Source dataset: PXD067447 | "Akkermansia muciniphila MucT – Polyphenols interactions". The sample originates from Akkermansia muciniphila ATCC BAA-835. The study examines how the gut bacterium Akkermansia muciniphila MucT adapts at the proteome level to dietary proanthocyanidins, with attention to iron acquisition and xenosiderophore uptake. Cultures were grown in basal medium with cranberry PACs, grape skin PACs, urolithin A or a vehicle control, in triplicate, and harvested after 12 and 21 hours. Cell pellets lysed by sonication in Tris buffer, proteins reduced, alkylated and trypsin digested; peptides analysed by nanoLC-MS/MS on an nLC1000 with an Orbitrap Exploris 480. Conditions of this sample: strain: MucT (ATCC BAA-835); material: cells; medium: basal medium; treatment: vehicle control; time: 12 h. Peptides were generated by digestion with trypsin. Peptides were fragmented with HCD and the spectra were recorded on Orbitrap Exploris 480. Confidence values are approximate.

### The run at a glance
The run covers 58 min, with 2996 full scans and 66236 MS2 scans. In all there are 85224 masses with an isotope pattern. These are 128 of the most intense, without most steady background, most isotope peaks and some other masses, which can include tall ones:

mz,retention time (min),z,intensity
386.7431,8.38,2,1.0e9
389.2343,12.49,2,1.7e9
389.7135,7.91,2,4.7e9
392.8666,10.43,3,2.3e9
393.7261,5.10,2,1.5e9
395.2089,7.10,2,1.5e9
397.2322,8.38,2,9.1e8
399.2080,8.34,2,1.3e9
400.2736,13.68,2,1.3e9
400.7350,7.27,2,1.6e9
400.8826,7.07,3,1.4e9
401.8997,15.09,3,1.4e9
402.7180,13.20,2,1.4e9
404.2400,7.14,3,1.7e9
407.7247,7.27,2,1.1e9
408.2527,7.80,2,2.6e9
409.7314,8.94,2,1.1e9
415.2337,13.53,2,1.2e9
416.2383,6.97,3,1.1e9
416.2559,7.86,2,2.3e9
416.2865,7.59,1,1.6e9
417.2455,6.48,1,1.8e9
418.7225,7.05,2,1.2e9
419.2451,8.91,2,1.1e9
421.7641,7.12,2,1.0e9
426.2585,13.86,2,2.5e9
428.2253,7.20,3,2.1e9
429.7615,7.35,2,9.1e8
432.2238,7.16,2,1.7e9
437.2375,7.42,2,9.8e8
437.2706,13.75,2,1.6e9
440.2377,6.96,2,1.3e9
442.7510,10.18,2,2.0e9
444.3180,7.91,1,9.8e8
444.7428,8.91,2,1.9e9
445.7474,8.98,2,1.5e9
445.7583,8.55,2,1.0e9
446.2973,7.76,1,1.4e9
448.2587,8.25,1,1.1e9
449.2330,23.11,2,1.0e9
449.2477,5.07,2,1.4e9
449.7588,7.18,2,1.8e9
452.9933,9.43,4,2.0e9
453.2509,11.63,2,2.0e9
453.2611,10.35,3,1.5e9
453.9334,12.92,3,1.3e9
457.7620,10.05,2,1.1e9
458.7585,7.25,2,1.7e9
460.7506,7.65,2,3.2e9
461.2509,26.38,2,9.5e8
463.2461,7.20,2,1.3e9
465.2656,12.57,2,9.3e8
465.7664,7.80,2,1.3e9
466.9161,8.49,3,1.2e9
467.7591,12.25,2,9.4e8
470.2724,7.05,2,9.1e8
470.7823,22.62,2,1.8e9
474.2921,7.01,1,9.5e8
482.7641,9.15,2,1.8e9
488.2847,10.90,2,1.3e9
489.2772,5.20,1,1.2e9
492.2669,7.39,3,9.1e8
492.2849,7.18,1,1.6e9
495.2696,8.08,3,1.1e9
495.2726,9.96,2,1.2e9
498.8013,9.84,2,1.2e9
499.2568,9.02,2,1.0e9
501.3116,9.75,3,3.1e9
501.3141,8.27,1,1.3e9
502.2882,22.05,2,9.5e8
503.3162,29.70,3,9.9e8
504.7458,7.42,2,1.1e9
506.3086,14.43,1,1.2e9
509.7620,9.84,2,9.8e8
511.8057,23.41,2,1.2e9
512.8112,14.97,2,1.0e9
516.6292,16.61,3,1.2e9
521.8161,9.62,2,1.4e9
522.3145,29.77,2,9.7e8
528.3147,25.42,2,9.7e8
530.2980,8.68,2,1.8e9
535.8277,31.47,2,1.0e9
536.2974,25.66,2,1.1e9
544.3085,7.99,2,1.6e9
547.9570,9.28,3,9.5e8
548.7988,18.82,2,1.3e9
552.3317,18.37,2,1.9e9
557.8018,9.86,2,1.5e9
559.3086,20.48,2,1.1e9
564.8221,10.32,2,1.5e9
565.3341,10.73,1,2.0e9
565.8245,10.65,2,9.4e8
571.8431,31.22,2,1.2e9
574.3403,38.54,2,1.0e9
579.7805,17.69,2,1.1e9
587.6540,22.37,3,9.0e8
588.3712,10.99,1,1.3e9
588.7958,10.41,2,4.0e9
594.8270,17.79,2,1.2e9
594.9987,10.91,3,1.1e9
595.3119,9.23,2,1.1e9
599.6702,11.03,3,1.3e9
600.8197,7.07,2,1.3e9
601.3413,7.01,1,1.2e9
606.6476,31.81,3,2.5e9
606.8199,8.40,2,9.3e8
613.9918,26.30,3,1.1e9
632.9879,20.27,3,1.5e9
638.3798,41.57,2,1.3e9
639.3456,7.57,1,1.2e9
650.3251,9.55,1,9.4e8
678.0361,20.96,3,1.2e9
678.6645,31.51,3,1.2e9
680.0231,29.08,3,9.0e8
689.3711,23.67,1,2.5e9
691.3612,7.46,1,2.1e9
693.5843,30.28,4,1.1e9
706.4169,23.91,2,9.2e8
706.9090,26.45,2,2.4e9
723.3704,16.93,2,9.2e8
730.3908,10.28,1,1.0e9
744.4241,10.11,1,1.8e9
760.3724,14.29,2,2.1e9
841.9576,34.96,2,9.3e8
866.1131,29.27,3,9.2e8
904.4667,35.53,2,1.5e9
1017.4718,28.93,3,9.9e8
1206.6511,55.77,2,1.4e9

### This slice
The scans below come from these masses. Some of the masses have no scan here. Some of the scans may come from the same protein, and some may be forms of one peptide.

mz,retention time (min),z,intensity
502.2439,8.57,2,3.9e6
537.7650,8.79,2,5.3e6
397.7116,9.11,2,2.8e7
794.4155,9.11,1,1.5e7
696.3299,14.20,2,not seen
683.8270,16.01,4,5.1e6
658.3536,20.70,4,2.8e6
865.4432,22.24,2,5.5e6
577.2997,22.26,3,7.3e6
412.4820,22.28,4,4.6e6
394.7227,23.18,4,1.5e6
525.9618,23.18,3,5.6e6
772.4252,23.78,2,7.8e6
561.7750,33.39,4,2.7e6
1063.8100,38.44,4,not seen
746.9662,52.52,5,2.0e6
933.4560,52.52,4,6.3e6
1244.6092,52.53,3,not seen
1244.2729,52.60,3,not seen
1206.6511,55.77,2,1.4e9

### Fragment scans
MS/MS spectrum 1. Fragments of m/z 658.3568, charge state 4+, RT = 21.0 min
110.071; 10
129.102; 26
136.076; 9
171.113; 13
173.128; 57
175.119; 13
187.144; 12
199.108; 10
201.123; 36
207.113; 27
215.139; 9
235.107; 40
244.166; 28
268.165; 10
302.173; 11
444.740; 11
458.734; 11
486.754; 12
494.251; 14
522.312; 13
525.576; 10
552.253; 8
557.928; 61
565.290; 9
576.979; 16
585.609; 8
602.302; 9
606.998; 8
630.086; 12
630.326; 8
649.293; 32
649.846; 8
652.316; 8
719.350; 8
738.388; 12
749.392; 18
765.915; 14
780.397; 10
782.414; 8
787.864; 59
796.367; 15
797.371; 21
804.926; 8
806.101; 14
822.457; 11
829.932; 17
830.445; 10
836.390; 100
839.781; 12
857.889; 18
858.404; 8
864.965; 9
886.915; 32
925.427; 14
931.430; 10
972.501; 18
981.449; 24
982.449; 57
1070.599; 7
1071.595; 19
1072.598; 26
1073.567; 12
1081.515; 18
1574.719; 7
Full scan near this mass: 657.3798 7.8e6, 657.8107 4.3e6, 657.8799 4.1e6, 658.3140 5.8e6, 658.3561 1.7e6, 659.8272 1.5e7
Proposed peptides:
1. ITAVHEAGHAICLLKTPHSEPLHR [0.99]
Fragment ions: {"y8+": 972.501, "y20+++": 749.392, "y22+++": 806.101, "y13++": 765.915, "b10++": 494.251, "y1+": 175.119, "y23+++": 839.781, "y8++": 486.754, "y6+": 738.388, "y23++++": 630.086, "a2+": 187.144, "y14++": 822.457, "b9++": 458.734, "immonium H": 110.071, "b3-H2O+": 268.165, "b12++": 602.302, "b2+": 215.139, "y21+++": 782.414, "b13-H2O++": 649.846}

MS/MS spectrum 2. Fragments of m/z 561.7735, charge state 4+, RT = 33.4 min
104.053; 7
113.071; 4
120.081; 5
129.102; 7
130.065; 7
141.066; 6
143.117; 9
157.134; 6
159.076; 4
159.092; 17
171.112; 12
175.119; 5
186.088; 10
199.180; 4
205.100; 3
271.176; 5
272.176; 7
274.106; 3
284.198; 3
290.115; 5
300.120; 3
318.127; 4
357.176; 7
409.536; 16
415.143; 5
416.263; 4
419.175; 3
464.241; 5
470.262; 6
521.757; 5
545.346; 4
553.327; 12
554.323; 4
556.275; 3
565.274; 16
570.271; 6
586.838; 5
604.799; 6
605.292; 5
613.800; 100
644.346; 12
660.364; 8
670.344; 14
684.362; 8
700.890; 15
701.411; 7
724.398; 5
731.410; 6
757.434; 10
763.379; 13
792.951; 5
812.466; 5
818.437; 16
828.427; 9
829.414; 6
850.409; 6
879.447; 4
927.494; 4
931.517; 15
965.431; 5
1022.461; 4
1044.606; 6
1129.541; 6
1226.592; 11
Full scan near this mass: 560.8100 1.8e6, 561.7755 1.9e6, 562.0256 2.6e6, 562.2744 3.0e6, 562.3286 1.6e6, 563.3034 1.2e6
Proposed peptides:
1. GGALGMTMWLPSDDKMHQLR [0.99]
Fragment ions: {"y10++": 613.800, "immonium W": 159.092, "y10+++": 409.536, "y9++": 565.274, "y11++": 670.344, "y12++": 763.379, "internal LG": 171.112, "y4+": 553.327, "y10+": 1226.592, "b3+": 186.088, "internal LG-CO": 143.117, "y5+": 684.362, "immonium M": 104.053, "y10-H2O++": 604.799, "y9+": 1129.541, "b7-H2O+": 570.271, "y6+": 812.466, "y1+": 175.119, "internal GMT": 290.115, "y10-NH3++": 605.292, "y8++": 521.757, "internal PSDD": 415.143, "y2-NH3+": 271.176, "y7++": 464.241, "internal MW": 318.127, "y3+": 416.263, "y7+": 927.494, "y9-H2O++": 556.275, "internal PSD": 300.120, "internal TMW": 419.175}

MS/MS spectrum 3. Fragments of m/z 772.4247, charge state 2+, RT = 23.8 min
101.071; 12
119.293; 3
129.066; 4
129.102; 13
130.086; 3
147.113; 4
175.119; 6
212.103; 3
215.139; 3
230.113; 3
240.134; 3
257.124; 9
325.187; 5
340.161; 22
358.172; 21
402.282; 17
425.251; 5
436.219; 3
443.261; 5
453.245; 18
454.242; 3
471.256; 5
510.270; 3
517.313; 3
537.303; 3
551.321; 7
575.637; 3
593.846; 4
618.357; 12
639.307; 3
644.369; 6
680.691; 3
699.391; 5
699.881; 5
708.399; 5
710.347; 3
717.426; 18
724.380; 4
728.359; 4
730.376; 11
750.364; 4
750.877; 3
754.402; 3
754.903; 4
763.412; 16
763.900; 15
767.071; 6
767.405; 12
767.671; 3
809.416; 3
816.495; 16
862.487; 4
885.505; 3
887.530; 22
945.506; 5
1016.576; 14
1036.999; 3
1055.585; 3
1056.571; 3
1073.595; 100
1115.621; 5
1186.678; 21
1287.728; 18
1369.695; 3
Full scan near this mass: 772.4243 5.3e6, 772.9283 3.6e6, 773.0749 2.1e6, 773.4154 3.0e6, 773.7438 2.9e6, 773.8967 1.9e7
Proposed peptides:
1. GAQTIGEAVVTDVRK [0.99]
Fragment ions: {"y10+": 1073.595, "b4-H2O+": 340.161, "y8+": 887.530, "b4+": 358.172, "y11+": 1186.678, "y6+": 717.426, "y12+": 1287.728, "b5-H2O+": 453.245, "y3+": 402.282, "y7+": 816.495, "y9+": 1016.576, "y1-H2O+": 129.102, "a2+": 101.071, "y5+": 618.357, "b3+": 257.124, "y12++": 644.369, "a5+": 443.261, "y13-NH3++": 699.881, "b5+": 471.256, "y13-H2O++": 699.391, "y13++": 708.399, "b2+": 129.066, "y1+": 147.113, "b8+": 728.359, "y11++": 593.846, "y10-NH3+": 1056.571, "internal TI": 215.139, "y4+": 517.313, "internal QT-H2O": 212.103, "y10-H2O+": 1055.585, "internal QT": 230.113, "b8-H2O+": 710.347, "y1-NH3+": 130.086, "b6-H2O+": 510.270, "y10++": 537.303, "b7-H2O+": 639.307, "b9-H2O+": 809.416}

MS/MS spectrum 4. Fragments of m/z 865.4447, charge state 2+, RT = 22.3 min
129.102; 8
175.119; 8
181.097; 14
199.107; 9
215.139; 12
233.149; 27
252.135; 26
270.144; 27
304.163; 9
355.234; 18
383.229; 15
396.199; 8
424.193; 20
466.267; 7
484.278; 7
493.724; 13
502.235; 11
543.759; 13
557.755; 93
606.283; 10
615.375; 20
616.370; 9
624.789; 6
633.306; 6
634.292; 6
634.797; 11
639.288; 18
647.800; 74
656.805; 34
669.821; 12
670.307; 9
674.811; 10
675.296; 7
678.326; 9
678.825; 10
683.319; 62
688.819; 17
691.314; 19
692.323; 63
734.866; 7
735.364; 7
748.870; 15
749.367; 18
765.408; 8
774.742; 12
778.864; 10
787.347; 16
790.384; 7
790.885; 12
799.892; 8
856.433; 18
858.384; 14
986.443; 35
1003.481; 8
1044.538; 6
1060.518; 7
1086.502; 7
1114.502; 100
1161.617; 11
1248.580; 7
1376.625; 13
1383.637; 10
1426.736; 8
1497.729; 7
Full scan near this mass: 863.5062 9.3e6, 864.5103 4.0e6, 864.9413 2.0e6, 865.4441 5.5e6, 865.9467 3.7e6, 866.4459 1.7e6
Proposed peptides:
1. SRLEALGGAALGNSEER [0.90]
Fragment ions: {"y10-NH3+": 986.443, "y6+": 691.314, "precursor-H2O++": 856.433, "y7-NH3+": 787.347, "y8-NH3+": 858.384, "y10-NH3++": 493.724, "y10++": 502.235, "y14-NH3++": 678.825, "y14-H2O++": 678.326, "y2+": 304.163, "y10+": 1003.481, "y1+": 175.119, "b15+": 1426.736, "y15-NH3++": 735.364, "y15-H2O++": 734.866, "y11+": 1060.518}

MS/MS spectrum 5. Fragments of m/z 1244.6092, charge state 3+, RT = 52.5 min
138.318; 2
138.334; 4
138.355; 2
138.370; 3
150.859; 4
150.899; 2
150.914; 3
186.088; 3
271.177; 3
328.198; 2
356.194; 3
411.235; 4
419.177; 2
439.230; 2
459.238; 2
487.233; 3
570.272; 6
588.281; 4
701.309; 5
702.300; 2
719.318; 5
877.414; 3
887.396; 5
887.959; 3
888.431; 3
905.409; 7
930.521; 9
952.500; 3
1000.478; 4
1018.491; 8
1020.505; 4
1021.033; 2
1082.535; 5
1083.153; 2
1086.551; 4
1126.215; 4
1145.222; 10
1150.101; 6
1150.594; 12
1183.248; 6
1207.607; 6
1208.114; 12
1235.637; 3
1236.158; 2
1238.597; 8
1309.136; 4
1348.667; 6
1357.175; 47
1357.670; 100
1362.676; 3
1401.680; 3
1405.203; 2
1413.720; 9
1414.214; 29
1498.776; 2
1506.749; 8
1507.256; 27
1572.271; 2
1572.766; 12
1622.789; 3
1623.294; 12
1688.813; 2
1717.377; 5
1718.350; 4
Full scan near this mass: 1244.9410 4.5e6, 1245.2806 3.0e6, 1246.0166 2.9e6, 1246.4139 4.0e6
Compared with scan 2, the neutral mass is about 1487.74 Da heavier. Recurring here: scan 2's b3+. Shifted by that mass, divided by the ion's charge: that scan's y7++ to 1208.114 (y21++ here), y9++ to 1309.136 (y23++ here), y10++ to 1357.670 (y24++ here), y11++ to 1414.214 (y25++ here), y12++ to 1507.256 (y26++ here).
Proposed peptides:
1. GGALGMTMWLPSDDKMHQ[+0.9840]LRSEMLDQLVVAMGGR [0.65]
2. something else [0.35]
Fragment ions: {"y24++": 1357.670, "y25++": 1414.214, "y26++": 1507.256, "y27++": 1572.766, "y28++": 1623.294, "y20++": 1150.594, "y21++": 1208.114, "y9+": 930.521, "b10+": 1018.491, "precursor-H2O+++": 1238.597, "b9+": 905.409, "b7-H2O+": 570.272, "y24-H2O++": 1348.667, "b8-H2O+": 701.309, "b9-H2O+": 887.396, "b8+": 719.318, "b7+": 588.281, "y23++": 1309.136, "b10-H2O+": 1000.478, "y19++": 1086.551, "b5+": 356.194, "b6+": 487.233, "a9+": 877.414, "b3+": 186.088, "y13-NH3+": 1401.680, "y16++": 887.959, "y17++": 952.500, "y18++": 1021.033, "y29++": 1688.813, "internal TMW": 419.177, "a5+": 328.198, "y25-H2O++": 1405.203, "a6+": 459.238}

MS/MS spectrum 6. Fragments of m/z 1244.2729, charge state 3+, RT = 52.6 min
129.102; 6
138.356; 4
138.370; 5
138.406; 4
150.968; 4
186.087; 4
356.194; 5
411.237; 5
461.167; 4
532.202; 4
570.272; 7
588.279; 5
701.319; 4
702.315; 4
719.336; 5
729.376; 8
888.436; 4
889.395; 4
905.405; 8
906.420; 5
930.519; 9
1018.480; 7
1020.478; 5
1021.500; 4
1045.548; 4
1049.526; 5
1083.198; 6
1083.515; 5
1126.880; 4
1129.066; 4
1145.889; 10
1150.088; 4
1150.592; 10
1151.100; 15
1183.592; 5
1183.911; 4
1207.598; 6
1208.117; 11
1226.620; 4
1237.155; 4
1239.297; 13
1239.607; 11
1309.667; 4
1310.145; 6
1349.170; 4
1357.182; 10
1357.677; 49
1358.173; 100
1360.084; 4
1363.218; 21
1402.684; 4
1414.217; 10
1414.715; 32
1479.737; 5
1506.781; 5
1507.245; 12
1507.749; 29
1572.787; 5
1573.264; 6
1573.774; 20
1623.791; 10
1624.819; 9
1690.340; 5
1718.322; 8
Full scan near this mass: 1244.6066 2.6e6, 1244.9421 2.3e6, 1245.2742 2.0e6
Compared with scan 2, the neutral mass is about 1486.73 Da heavier. Shared peaks include scan 2's b3+. Moved by the same mass, divided by the ion's charge: that scan's y7++ to 1207.598 (y21++ here), y10++ to 1357.182 (y24++ here).
Proposed peptides:
1. GGALGMTMWLPSDDKMHQLRSEMLDQLVVAMGGR [0.90]
Fragment ions: {"y20++ 2nd isotope": 1151.100, "y24++": 1357.182, "y20++ isotope": 1150.592, "y9+": 930.519, "b9+": 905.405, "b10+": 1018.480, "b7-H2O+": 570.272, "y21++": 1207.598, "b8+": 719.336, "b5+": 356.194, "b7+": 588.279, "b3+": 186.087, "y20++": 1150.088, "b8-H2O+": 701.319, "y10+": 1045.548}

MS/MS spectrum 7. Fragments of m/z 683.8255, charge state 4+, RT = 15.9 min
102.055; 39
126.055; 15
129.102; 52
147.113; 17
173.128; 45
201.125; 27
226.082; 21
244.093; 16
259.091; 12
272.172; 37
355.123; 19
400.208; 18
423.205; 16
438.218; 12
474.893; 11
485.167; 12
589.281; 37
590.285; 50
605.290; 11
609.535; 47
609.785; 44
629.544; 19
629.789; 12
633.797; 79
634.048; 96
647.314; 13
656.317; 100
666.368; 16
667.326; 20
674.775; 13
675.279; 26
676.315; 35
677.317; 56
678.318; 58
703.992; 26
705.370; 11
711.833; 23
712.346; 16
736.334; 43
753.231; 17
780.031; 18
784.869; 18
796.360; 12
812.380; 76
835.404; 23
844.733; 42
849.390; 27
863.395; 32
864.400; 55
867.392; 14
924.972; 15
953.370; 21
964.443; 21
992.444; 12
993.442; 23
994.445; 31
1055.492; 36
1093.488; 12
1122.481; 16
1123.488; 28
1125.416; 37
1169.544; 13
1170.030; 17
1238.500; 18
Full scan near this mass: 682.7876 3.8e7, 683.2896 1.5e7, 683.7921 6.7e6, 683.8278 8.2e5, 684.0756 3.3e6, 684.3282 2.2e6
Proposed peptides:
1. VTPPPMPSEVEEQPGKDDSGHNEKK [0.90]
Fragment ions: {"y12++": 656.317, "y23++++ isotope": 634.048, "y23++++": 633.797, "y22+++": 812.380, "y1-H2O+": 129.102, "y22++++": 609.535, "a2+": 173.128, "y22++++ isotope": 609.785, "y23+++": 844.733, "immonium E": 102.055, "y19++": 1055.492, "y15++": 849.390, "b2+": 201.125, "y19+++": 703.992, "y13-NH3++": 711.833, "y21+++": 780.031, "y7++": 400.208, "y14++": 784.869, "y1+": 147.113, "internal PPPM": 423.205, "y21++": 1169.544, "y12-H2O++": 647.314}

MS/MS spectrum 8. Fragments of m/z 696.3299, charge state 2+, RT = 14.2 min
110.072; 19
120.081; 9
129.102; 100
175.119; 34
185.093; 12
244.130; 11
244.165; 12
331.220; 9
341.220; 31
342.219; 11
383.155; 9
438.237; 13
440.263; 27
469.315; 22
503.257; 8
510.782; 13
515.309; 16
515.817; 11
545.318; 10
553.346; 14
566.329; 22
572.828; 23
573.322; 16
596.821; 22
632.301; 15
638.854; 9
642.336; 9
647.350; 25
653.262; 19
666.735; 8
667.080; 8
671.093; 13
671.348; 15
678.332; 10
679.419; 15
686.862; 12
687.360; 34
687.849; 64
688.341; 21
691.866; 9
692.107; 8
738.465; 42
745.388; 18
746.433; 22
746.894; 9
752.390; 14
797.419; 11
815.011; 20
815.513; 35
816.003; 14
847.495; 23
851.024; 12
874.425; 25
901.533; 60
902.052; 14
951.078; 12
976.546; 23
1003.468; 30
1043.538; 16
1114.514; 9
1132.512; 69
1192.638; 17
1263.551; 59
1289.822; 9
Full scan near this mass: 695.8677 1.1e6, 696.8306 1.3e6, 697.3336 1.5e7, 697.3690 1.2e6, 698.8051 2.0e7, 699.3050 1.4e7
Proposed peptides:
1. KMEEELEQAER [0.99]
Fragment ions: {"y9+": 1132.512, "y10+": 1263.551, "y1+": 175.119, "y8+": 1003.468, "y7+": 874.425, "y6+": 745.388, "y5+": 632.301, "y9-H2O+": 1114.514, "y4+": 503.257}

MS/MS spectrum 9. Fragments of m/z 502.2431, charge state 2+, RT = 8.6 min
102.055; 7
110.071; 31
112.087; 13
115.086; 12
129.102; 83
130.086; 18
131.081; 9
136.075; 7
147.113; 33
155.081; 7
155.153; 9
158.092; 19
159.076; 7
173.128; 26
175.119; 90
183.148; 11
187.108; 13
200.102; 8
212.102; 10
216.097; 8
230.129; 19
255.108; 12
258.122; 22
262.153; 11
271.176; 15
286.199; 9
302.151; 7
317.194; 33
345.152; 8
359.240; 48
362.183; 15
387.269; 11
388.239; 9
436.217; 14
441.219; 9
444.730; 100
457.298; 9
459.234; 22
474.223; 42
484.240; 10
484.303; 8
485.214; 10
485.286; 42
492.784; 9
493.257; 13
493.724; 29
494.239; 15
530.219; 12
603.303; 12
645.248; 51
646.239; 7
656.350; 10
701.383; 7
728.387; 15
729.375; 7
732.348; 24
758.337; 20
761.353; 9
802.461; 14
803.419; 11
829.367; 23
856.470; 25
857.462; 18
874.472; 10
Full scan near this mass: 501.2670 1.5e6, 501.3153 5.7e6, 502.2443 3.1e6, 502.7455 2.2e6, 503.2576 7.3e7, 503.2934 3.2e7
Proposed peptides:
1. DREEDLAR [0.99]
Fragment ions: {"y7++": 444.730, "y1+": 175.119, "b5+": 645.248, "y3+": 359.240, "precursor-NH3++": 493.724, "y6+": 732.348, "b7+": 829.367, "b6+": 758.337, "y1-NH3+": 158.092, "y7-NH3++": 436.217, "immonium R-NH3": 112.087, "b2-NH3+": 255.108, "b4+": 530.219, "y5+": 603.303, "immonium E": 102.055}

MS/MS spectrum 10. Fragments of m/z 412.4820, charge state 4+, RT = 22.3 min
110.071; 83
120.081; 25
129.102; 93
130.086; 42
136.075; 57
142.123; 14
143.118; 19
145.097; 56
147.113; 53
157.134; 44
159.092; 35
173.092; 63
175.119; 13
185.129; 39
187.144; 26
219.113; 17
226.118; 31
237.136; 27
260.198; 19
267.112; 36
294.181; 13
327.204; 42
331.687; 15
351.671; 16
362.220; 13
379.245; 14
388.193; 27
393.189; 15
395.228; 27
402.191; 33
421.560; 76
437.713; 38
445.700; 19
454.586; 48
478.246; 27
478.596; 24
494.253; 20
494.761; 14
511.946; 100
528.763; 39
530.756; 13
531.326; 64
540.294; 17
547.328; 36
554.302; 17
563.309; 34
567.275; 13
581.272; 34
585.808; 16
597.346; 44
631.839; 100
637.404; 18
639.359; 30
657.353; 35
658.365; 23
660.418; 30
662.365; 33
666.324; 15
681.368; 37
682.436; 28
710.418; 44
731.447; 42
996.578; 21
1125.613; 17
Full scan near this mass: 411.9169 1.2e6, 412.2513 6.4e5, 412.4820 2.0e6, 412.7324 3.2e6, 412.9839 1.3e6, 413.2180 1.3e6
Compared with scan 1, this peptide measures about 983.50 Da lighter. Shared peaks include that scan's b10++. Shifted by that mass, divided by the ion's charge: that scan's y20+++ to 421.560 (y11+++ here), y21+++ to 454.586 (y12+++ here), y23+++ to 511.946 (y14+++ here).
Proposed peptides:
1. ITAVHEAGHAIC[+71.0371]LLK [0.75]
2. something else [0.25]
Fragment ions: {"y14+++": 511.946, "y11++": 631.839, "y1-H2O+": 129.102, "immonium H": 110.071, "y11+++": 421.560, "y1+": 147.113, "y12+++": 454.586, "y1-NH3+": 130.086, "y6+": 731.447, "y12++": 681.368, "y4+": 547.328, "y10++": 563.309, "y5+": 660.418, "y3++": 187.144, "y9+": 996.578, "b10++": 494.253, "y2+": 260.198, "y10+": 1125.613, "y10-H2O++": 554.302}

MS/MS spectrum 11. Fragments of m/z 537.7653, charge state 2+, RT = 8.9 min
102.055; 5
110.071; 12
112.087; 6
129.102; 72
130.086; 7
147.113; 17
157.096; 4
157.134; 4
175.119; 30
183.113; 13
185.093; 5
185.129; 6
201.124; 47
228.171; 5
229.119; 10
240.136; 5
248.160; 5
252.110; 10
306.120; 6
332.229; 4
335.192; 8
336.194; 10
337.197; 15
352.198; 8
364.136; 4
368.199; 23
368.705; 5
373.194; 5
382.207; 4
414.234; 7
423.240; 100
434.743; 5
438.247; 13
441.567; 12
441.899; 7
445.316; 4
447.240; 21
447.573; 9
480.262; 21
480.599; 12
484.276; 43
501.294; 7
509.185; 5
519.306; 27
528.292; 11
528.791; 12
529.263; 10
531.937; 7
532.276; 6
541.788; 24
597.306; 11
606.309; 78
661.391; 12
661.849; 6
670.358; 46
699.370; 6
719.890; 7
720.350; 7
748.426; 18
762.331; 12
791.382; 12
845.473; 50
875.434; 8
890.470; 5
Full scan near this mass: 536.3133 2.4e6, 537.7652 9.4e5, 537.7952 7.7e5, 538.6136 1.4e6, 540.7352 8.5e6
Proposed peptides:
1. QAISEDANAR [0.90]
Fragment ions: {"y1+": 175.119, "y7+": 762.331, "b5+": 529.263, "y8+": 875.434, "immonium R-NH3": 112.087, "immonium E": 102.055, "b4-H2O+": 382.207}
Further peaks fit a co-eluting peptide: EVPSSEIGKK, 2+, precursor 537.30. Ions: y1+ 147.113, b2+ 229.119, y3+ 332.229, y4+ 445.316, y6+ 661.391, y8+ 845.473

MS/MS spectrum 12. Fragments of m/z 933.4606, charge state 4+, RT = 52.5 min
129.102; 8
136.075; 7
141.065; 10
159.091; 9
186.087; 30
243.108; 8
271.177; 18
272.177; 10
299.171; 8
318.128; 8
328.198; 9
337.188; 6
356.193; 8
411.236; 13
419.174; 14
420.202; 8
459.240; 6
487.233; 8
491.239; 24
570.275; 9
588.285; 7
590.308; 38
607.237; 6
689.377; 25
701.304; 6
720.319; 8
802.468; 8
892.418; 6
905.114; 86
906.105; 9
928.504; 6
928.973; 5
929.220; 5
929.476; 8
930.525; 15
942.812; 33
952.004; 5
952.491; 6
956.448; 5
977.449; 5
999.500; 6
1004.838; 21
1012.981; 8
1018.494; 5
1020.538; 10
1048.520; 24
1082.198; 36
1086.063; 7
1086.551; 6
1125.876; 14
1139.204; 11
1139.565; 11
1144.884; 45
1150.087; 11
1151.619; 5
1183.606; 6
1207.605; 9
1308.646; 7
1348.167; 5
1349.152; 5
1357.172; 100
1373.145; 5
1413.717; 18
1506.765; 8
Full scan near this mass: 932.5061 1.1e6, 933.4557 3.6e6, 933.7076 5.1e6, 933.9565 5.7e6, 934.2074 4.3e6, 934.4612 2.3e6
The same neutral mass as scan 6, in a different charge state and at about the same time. The peaks in common include that scan's b3+, b5+, b7+, b10+, y9+, y20++, y21++ and y24++.
Proposed peptides:
1. GGALGMTMWLPSDDKMHQLRSEMLDQLVVAMGGR [0.99]
Fragment ions: {"y24++": 1357.172, "y24+++": 905.114, "y30+++": 1144.884, "y6+": 590.308, "y28+++": 1082.198, "y25+++": 942.812, "b3+": 186.087, "y7+": 689.377, "y27+++": 1048.520, "y5+": 491.239, "y26+++": 1004.838, "a4+": 271.177, "y25++": 1413.717, "y9+": 930.525, "internal TMW": 419.174, "y29+++": 1125.876, "y20++": 1150.087, "y18++": 1020.538, "y21++": 1207.605, "a5+": 328.198, "b7-H2O+": 570.275, "immonium W": 159.091, "b5+": 356.193, "y4+": 420.202, "b6+": 487.233, "internal MW": 318.128, "b4+": 299.171, "y26++": 1506.765, "y8+": 802.468, "y23++": 1308.646, "y19++": 1086.063, "b7+": 588.285, "b8-H2O+": 701.304, "a6+": 459.240, "b10+": 1018.494, "y24-H2O++": 1348.167, "y17++": 952.004}

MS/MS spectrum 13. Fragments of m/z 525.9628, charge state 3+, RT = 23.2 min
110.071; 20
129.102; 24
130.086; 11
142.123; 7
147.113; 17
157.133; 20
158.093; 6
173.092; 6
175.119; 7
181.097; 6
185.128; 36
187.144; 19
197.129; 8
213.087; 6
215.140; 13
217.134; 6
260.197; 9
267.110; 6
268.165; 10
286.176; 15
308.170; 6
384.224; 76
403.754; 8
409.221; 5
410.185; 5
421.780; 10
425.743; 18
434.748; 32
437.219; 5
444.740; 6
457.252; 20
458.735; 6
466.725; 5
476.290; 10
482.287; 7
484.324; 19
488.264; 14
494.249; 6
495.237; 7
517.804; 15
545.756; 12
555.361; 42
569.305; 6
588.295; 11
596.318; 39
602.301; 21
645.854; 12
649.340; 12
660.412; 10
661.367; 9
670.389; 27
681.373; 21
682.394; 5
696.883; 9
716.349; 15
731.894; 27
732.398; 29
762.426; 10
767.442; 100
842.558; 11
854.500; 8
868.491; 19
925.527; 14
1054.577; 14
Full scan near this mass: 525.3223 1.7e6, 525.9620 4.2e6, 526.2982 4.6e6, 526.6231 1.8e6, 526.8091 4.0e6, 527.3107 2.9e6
Compared with scan 1, this peptide measures about 1054.53 Da lighter. Shared peaks include scan 1's b2+, b9++, b10++ and b12++. Shifted by that mass, divided by the ion's charge: scan 1's y23+++ to 488.264 (y14+++ here).
Proposed peptides:
1. ITAVHEAGHAICLLK [0.99]
Fragment ions: {"y11++": 596.318, "y14++ isotope": 732.398, "y14++": 731.894, "y1-H2O+": 129.102, "y13++": 681.373, "b12++": 602.301, "immonium H": 110.071, "y3++": 187.144, "y1+": 147.113, "b3+": 286.176, "y9+": 925.527, "y10+": 1054.577, "y14+++": 488.264, "b2+": 215.140, "y12++": 645.854, "y1-NH3+": 130.086, "y4+": 476.290, "y6+": 660.412, "b3-H2O+": 268.165, "y2+": 260.197, "y8+": 854.500, "b2-H2O+": 197.129, "b9++": 458.735, "internal AVH": 308.170, "b10++": 494.249, "internal TAVH": 409.221}
Further peaks fit a co-eluting peptide: ALTPDAPVLR, 2+, precursor 526.81. Ions: y1+ 175.119, b2+ 185.128, y4+ 484.324, y5+ 555.361, y6+ 670.389, y7+ 767.442, y8+ 868.491

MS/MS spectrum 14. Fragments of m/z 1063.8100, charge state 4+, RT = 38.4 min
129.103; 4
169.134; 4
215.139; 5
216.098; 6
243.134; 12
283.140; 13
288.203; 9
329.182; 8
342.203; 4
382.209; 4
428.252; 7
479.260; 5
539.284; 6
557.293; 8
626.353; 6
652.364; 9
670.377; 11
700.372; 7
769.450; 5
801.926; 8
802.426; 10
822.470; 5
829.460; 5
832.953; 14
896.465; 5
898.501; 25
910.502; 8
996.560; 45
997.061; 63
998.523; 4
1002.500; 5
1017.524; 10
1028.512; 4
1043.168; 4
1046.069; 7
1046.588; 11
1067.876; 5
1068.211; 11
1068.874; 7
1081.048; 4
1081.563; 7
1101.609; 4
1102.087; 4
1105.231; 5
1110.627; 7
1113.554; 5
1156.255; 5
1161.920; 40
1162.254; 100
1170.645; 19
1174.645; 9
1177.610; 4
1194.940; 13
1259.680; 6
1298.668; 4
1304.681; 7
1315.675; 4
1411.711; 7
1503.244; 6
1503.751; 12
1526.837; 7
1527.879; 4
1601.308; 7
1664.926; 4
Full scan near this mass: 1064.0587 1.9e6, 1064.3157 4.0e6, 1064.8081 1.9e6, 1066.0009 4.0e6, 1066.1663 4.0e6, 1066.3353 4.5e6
Proposed peptides: no peptide assigned

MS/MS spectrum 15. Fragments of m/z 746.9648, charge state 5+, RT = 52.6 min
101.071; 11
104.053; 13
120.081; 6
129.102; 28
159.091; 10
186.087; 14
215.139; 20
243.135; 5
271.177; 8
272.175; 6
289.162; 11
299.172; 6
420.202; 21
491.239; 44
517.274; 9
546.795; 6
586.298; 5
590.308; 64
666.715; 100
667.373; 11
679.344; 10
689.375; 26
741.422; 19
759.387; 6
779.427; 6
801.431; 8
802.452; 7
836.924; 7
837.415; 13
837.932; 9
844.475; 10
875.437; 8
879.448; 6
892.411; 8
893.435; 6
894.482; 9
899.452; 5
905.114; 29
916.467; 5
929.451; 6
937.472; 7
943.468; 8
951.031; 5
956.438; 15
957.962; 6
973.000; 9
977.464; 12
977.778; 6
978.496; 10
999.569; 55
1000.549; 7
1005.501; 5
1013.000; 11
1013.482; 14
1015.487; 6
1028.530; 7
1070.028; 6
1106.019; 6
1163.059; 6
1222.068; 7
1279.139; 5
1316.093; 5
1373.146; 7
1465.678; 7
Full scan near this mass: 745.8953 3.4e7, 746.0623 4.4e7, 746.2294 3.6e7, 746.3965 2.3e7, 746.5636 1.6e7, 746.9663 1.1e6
Same neutral mass as scan 12, at another charge and at about the same time. The peaks in common include scan 12's b3+, b4+, y4+, y5+, y6+, y7+, y8+ and y24+++.
Proposed peptides:
1. GGALGMTMWLPSDDKMHQLRSEMLDQLVVAMGGR [0.90]
Fragment ions: {"y6+": 590.308, "y5+": 491.239, "y24+++": 905.114, "y7+": 689.375, "y4+": 420.202, "b3+": 186.087, "immonium M": 104.053, "y3+": 289.162, "immonium Q": 101.071, "immonium W": 159.091, "a4+": 271.177, "y8+": 802.452, "y16-NH3++": 879.448, "b4+": 299.172}

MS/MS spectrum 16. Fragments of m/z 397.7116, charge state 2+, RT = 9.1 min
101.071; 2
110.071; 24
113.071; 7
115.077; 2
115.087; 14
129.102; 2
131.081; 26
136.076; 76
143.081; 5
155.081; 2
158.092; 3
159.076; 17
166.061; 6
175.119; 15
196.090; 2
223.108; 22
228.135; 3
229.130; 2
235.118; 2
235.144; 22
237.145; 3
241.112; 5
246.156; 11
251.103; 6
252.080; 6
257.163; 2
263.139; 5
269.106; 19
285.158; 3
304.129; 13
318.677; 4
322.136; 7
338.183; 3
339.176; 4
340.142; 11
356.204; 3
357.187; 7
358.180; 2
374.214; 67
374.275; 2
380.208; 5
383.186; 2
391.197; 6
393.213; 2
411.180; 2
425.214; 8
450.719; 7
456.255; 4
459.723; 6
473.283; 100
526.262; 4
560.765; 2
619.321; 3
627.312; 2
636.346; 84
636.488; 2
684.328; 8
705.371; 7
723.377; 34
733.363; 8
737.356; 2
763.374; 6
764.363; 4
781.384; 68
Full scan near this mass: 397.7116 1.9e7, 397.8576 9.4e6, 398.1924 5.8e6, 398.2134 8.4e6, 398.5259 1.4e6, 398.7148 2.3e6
Proposed peptides:
1. ASYVQAR [0.99]
Fragment ions: {"y4+": 473.283, "y5+": 636.346, "immonium Y": 136.076, "y3+": 374.214, "y6+": 723.377, "a2+": 131.081, "internal SY-CO": 223.108, "internal YV-CO": 235.144, "b2+": 159.076, "y1+": 175.119, "b3-H2O+": 304.129, "y2+": 246.156, "b3+": 322.136, "y6-H2O+": 705.371, "y3-NH3+": 357.187, "internal SY": 251.103, "internal YVQ": 391.197, "internal YV": 263.139, "y5++": 318.677, "y4-NH3+": 456.255, "y4++": 237.145, "y3-H2O+": 356.204, "y5-NH3+": 619.321, "y1-NH3+": 158.092, "internal VQ": 228.135, "y2-NH3+": 229.130, "immonium Q": 101.071}
Further peaks fit a co-eluting peptide: AAMHPGTTSYR, 3+, precursor 397.86. Ions: b2+ 143.081, y2+ 338.183, b4+ 411.180, y3+ 425.214, y4+ 526.262, y5+ 627.312, y6+ 684.328, y7+ 781.384

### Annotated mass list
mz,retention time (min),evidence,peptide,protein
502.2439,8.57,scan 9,DREEDLAR,Squalene/phytoene synthase (B2UMZ8)
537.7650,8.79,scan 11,QAISEDANAR,Uncharacterized protein (B2UMT5)
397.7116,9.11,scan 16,ASYVQAR,Uncharacterized protein (B2UMT5)
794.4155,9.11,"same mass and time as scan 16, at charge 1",ASYVQAR,Uncharacterized protein (B2UMT5)
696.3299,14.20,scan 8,KMEEELEQAER,ftsH
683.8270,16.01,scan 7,VTPPPMPSEVEEQPGKDDSGHNEKK,ftsH
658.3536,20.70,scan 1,ITAVHEAGHAICLLKTPHSEPLHR,ftsH
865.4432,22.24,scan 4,SRLEALGGAALGNSEER,Uncharacterized protein (B2UMT5)
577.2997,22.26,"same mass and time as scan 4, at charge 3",SRLEALGGAALGNSEER,Uncharacterized protein (B2UMT5)
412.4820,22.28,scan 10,ITAVHEAGHAIC[+71.0371]LLK (uncertain),"ftsH, if the peptide is right"
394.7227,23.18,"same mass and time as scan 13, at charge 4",ITAVHEAGHAICLLK,ftsH
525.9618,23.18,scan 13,ITAVHEAGHAICLLK,ftsH
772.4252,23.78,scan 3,GAQTIGEAVVTDVRK,Uncharacterized protein (B2UMT5)
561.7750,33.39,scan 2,GGALGMTMWLPSDDKMHQLR,ftsH
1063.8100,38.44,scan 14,no label,-
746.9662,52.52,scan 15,GGALGMTMWLPSDDKMHQLRSEMLDQLVVAMGGR,ftsH
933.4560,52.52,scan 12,GGALGMTMWLPSDDKMHQLRSEMLDQLVVAMGGR,ftsH
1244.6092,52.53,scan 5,GGALGMTMWLPSDDKMHQ[+0.9840]LRSEMLDQLVVAMGGR (uncertain),"ftsH, if the peptide is right"
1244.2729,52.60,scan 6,GGALGMTMWLPSDDKMHQLRSEMLDQLVVAMGGR,ftsH
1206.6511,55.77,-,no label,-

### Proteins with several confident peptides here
- Scans 1, 2, 6, 7, 8, 12, 13 and 15: 6 peptides of ATP-dependent zinc metalloprotease FtsH (ftsH, B2UMY1). These scans cover residues 551-574, 581-614, 745-769 and 783-793 of its 812 residues. Scans 5 and 10 may belong here too.
- Scans 3, 4, 11 and 16: 4 peptides of Uncharacterized protein (Amuc_0299, B2UMT5). These scans cover residues 48-54, 69-85, 120-129 and 193-207 of its 236 residues.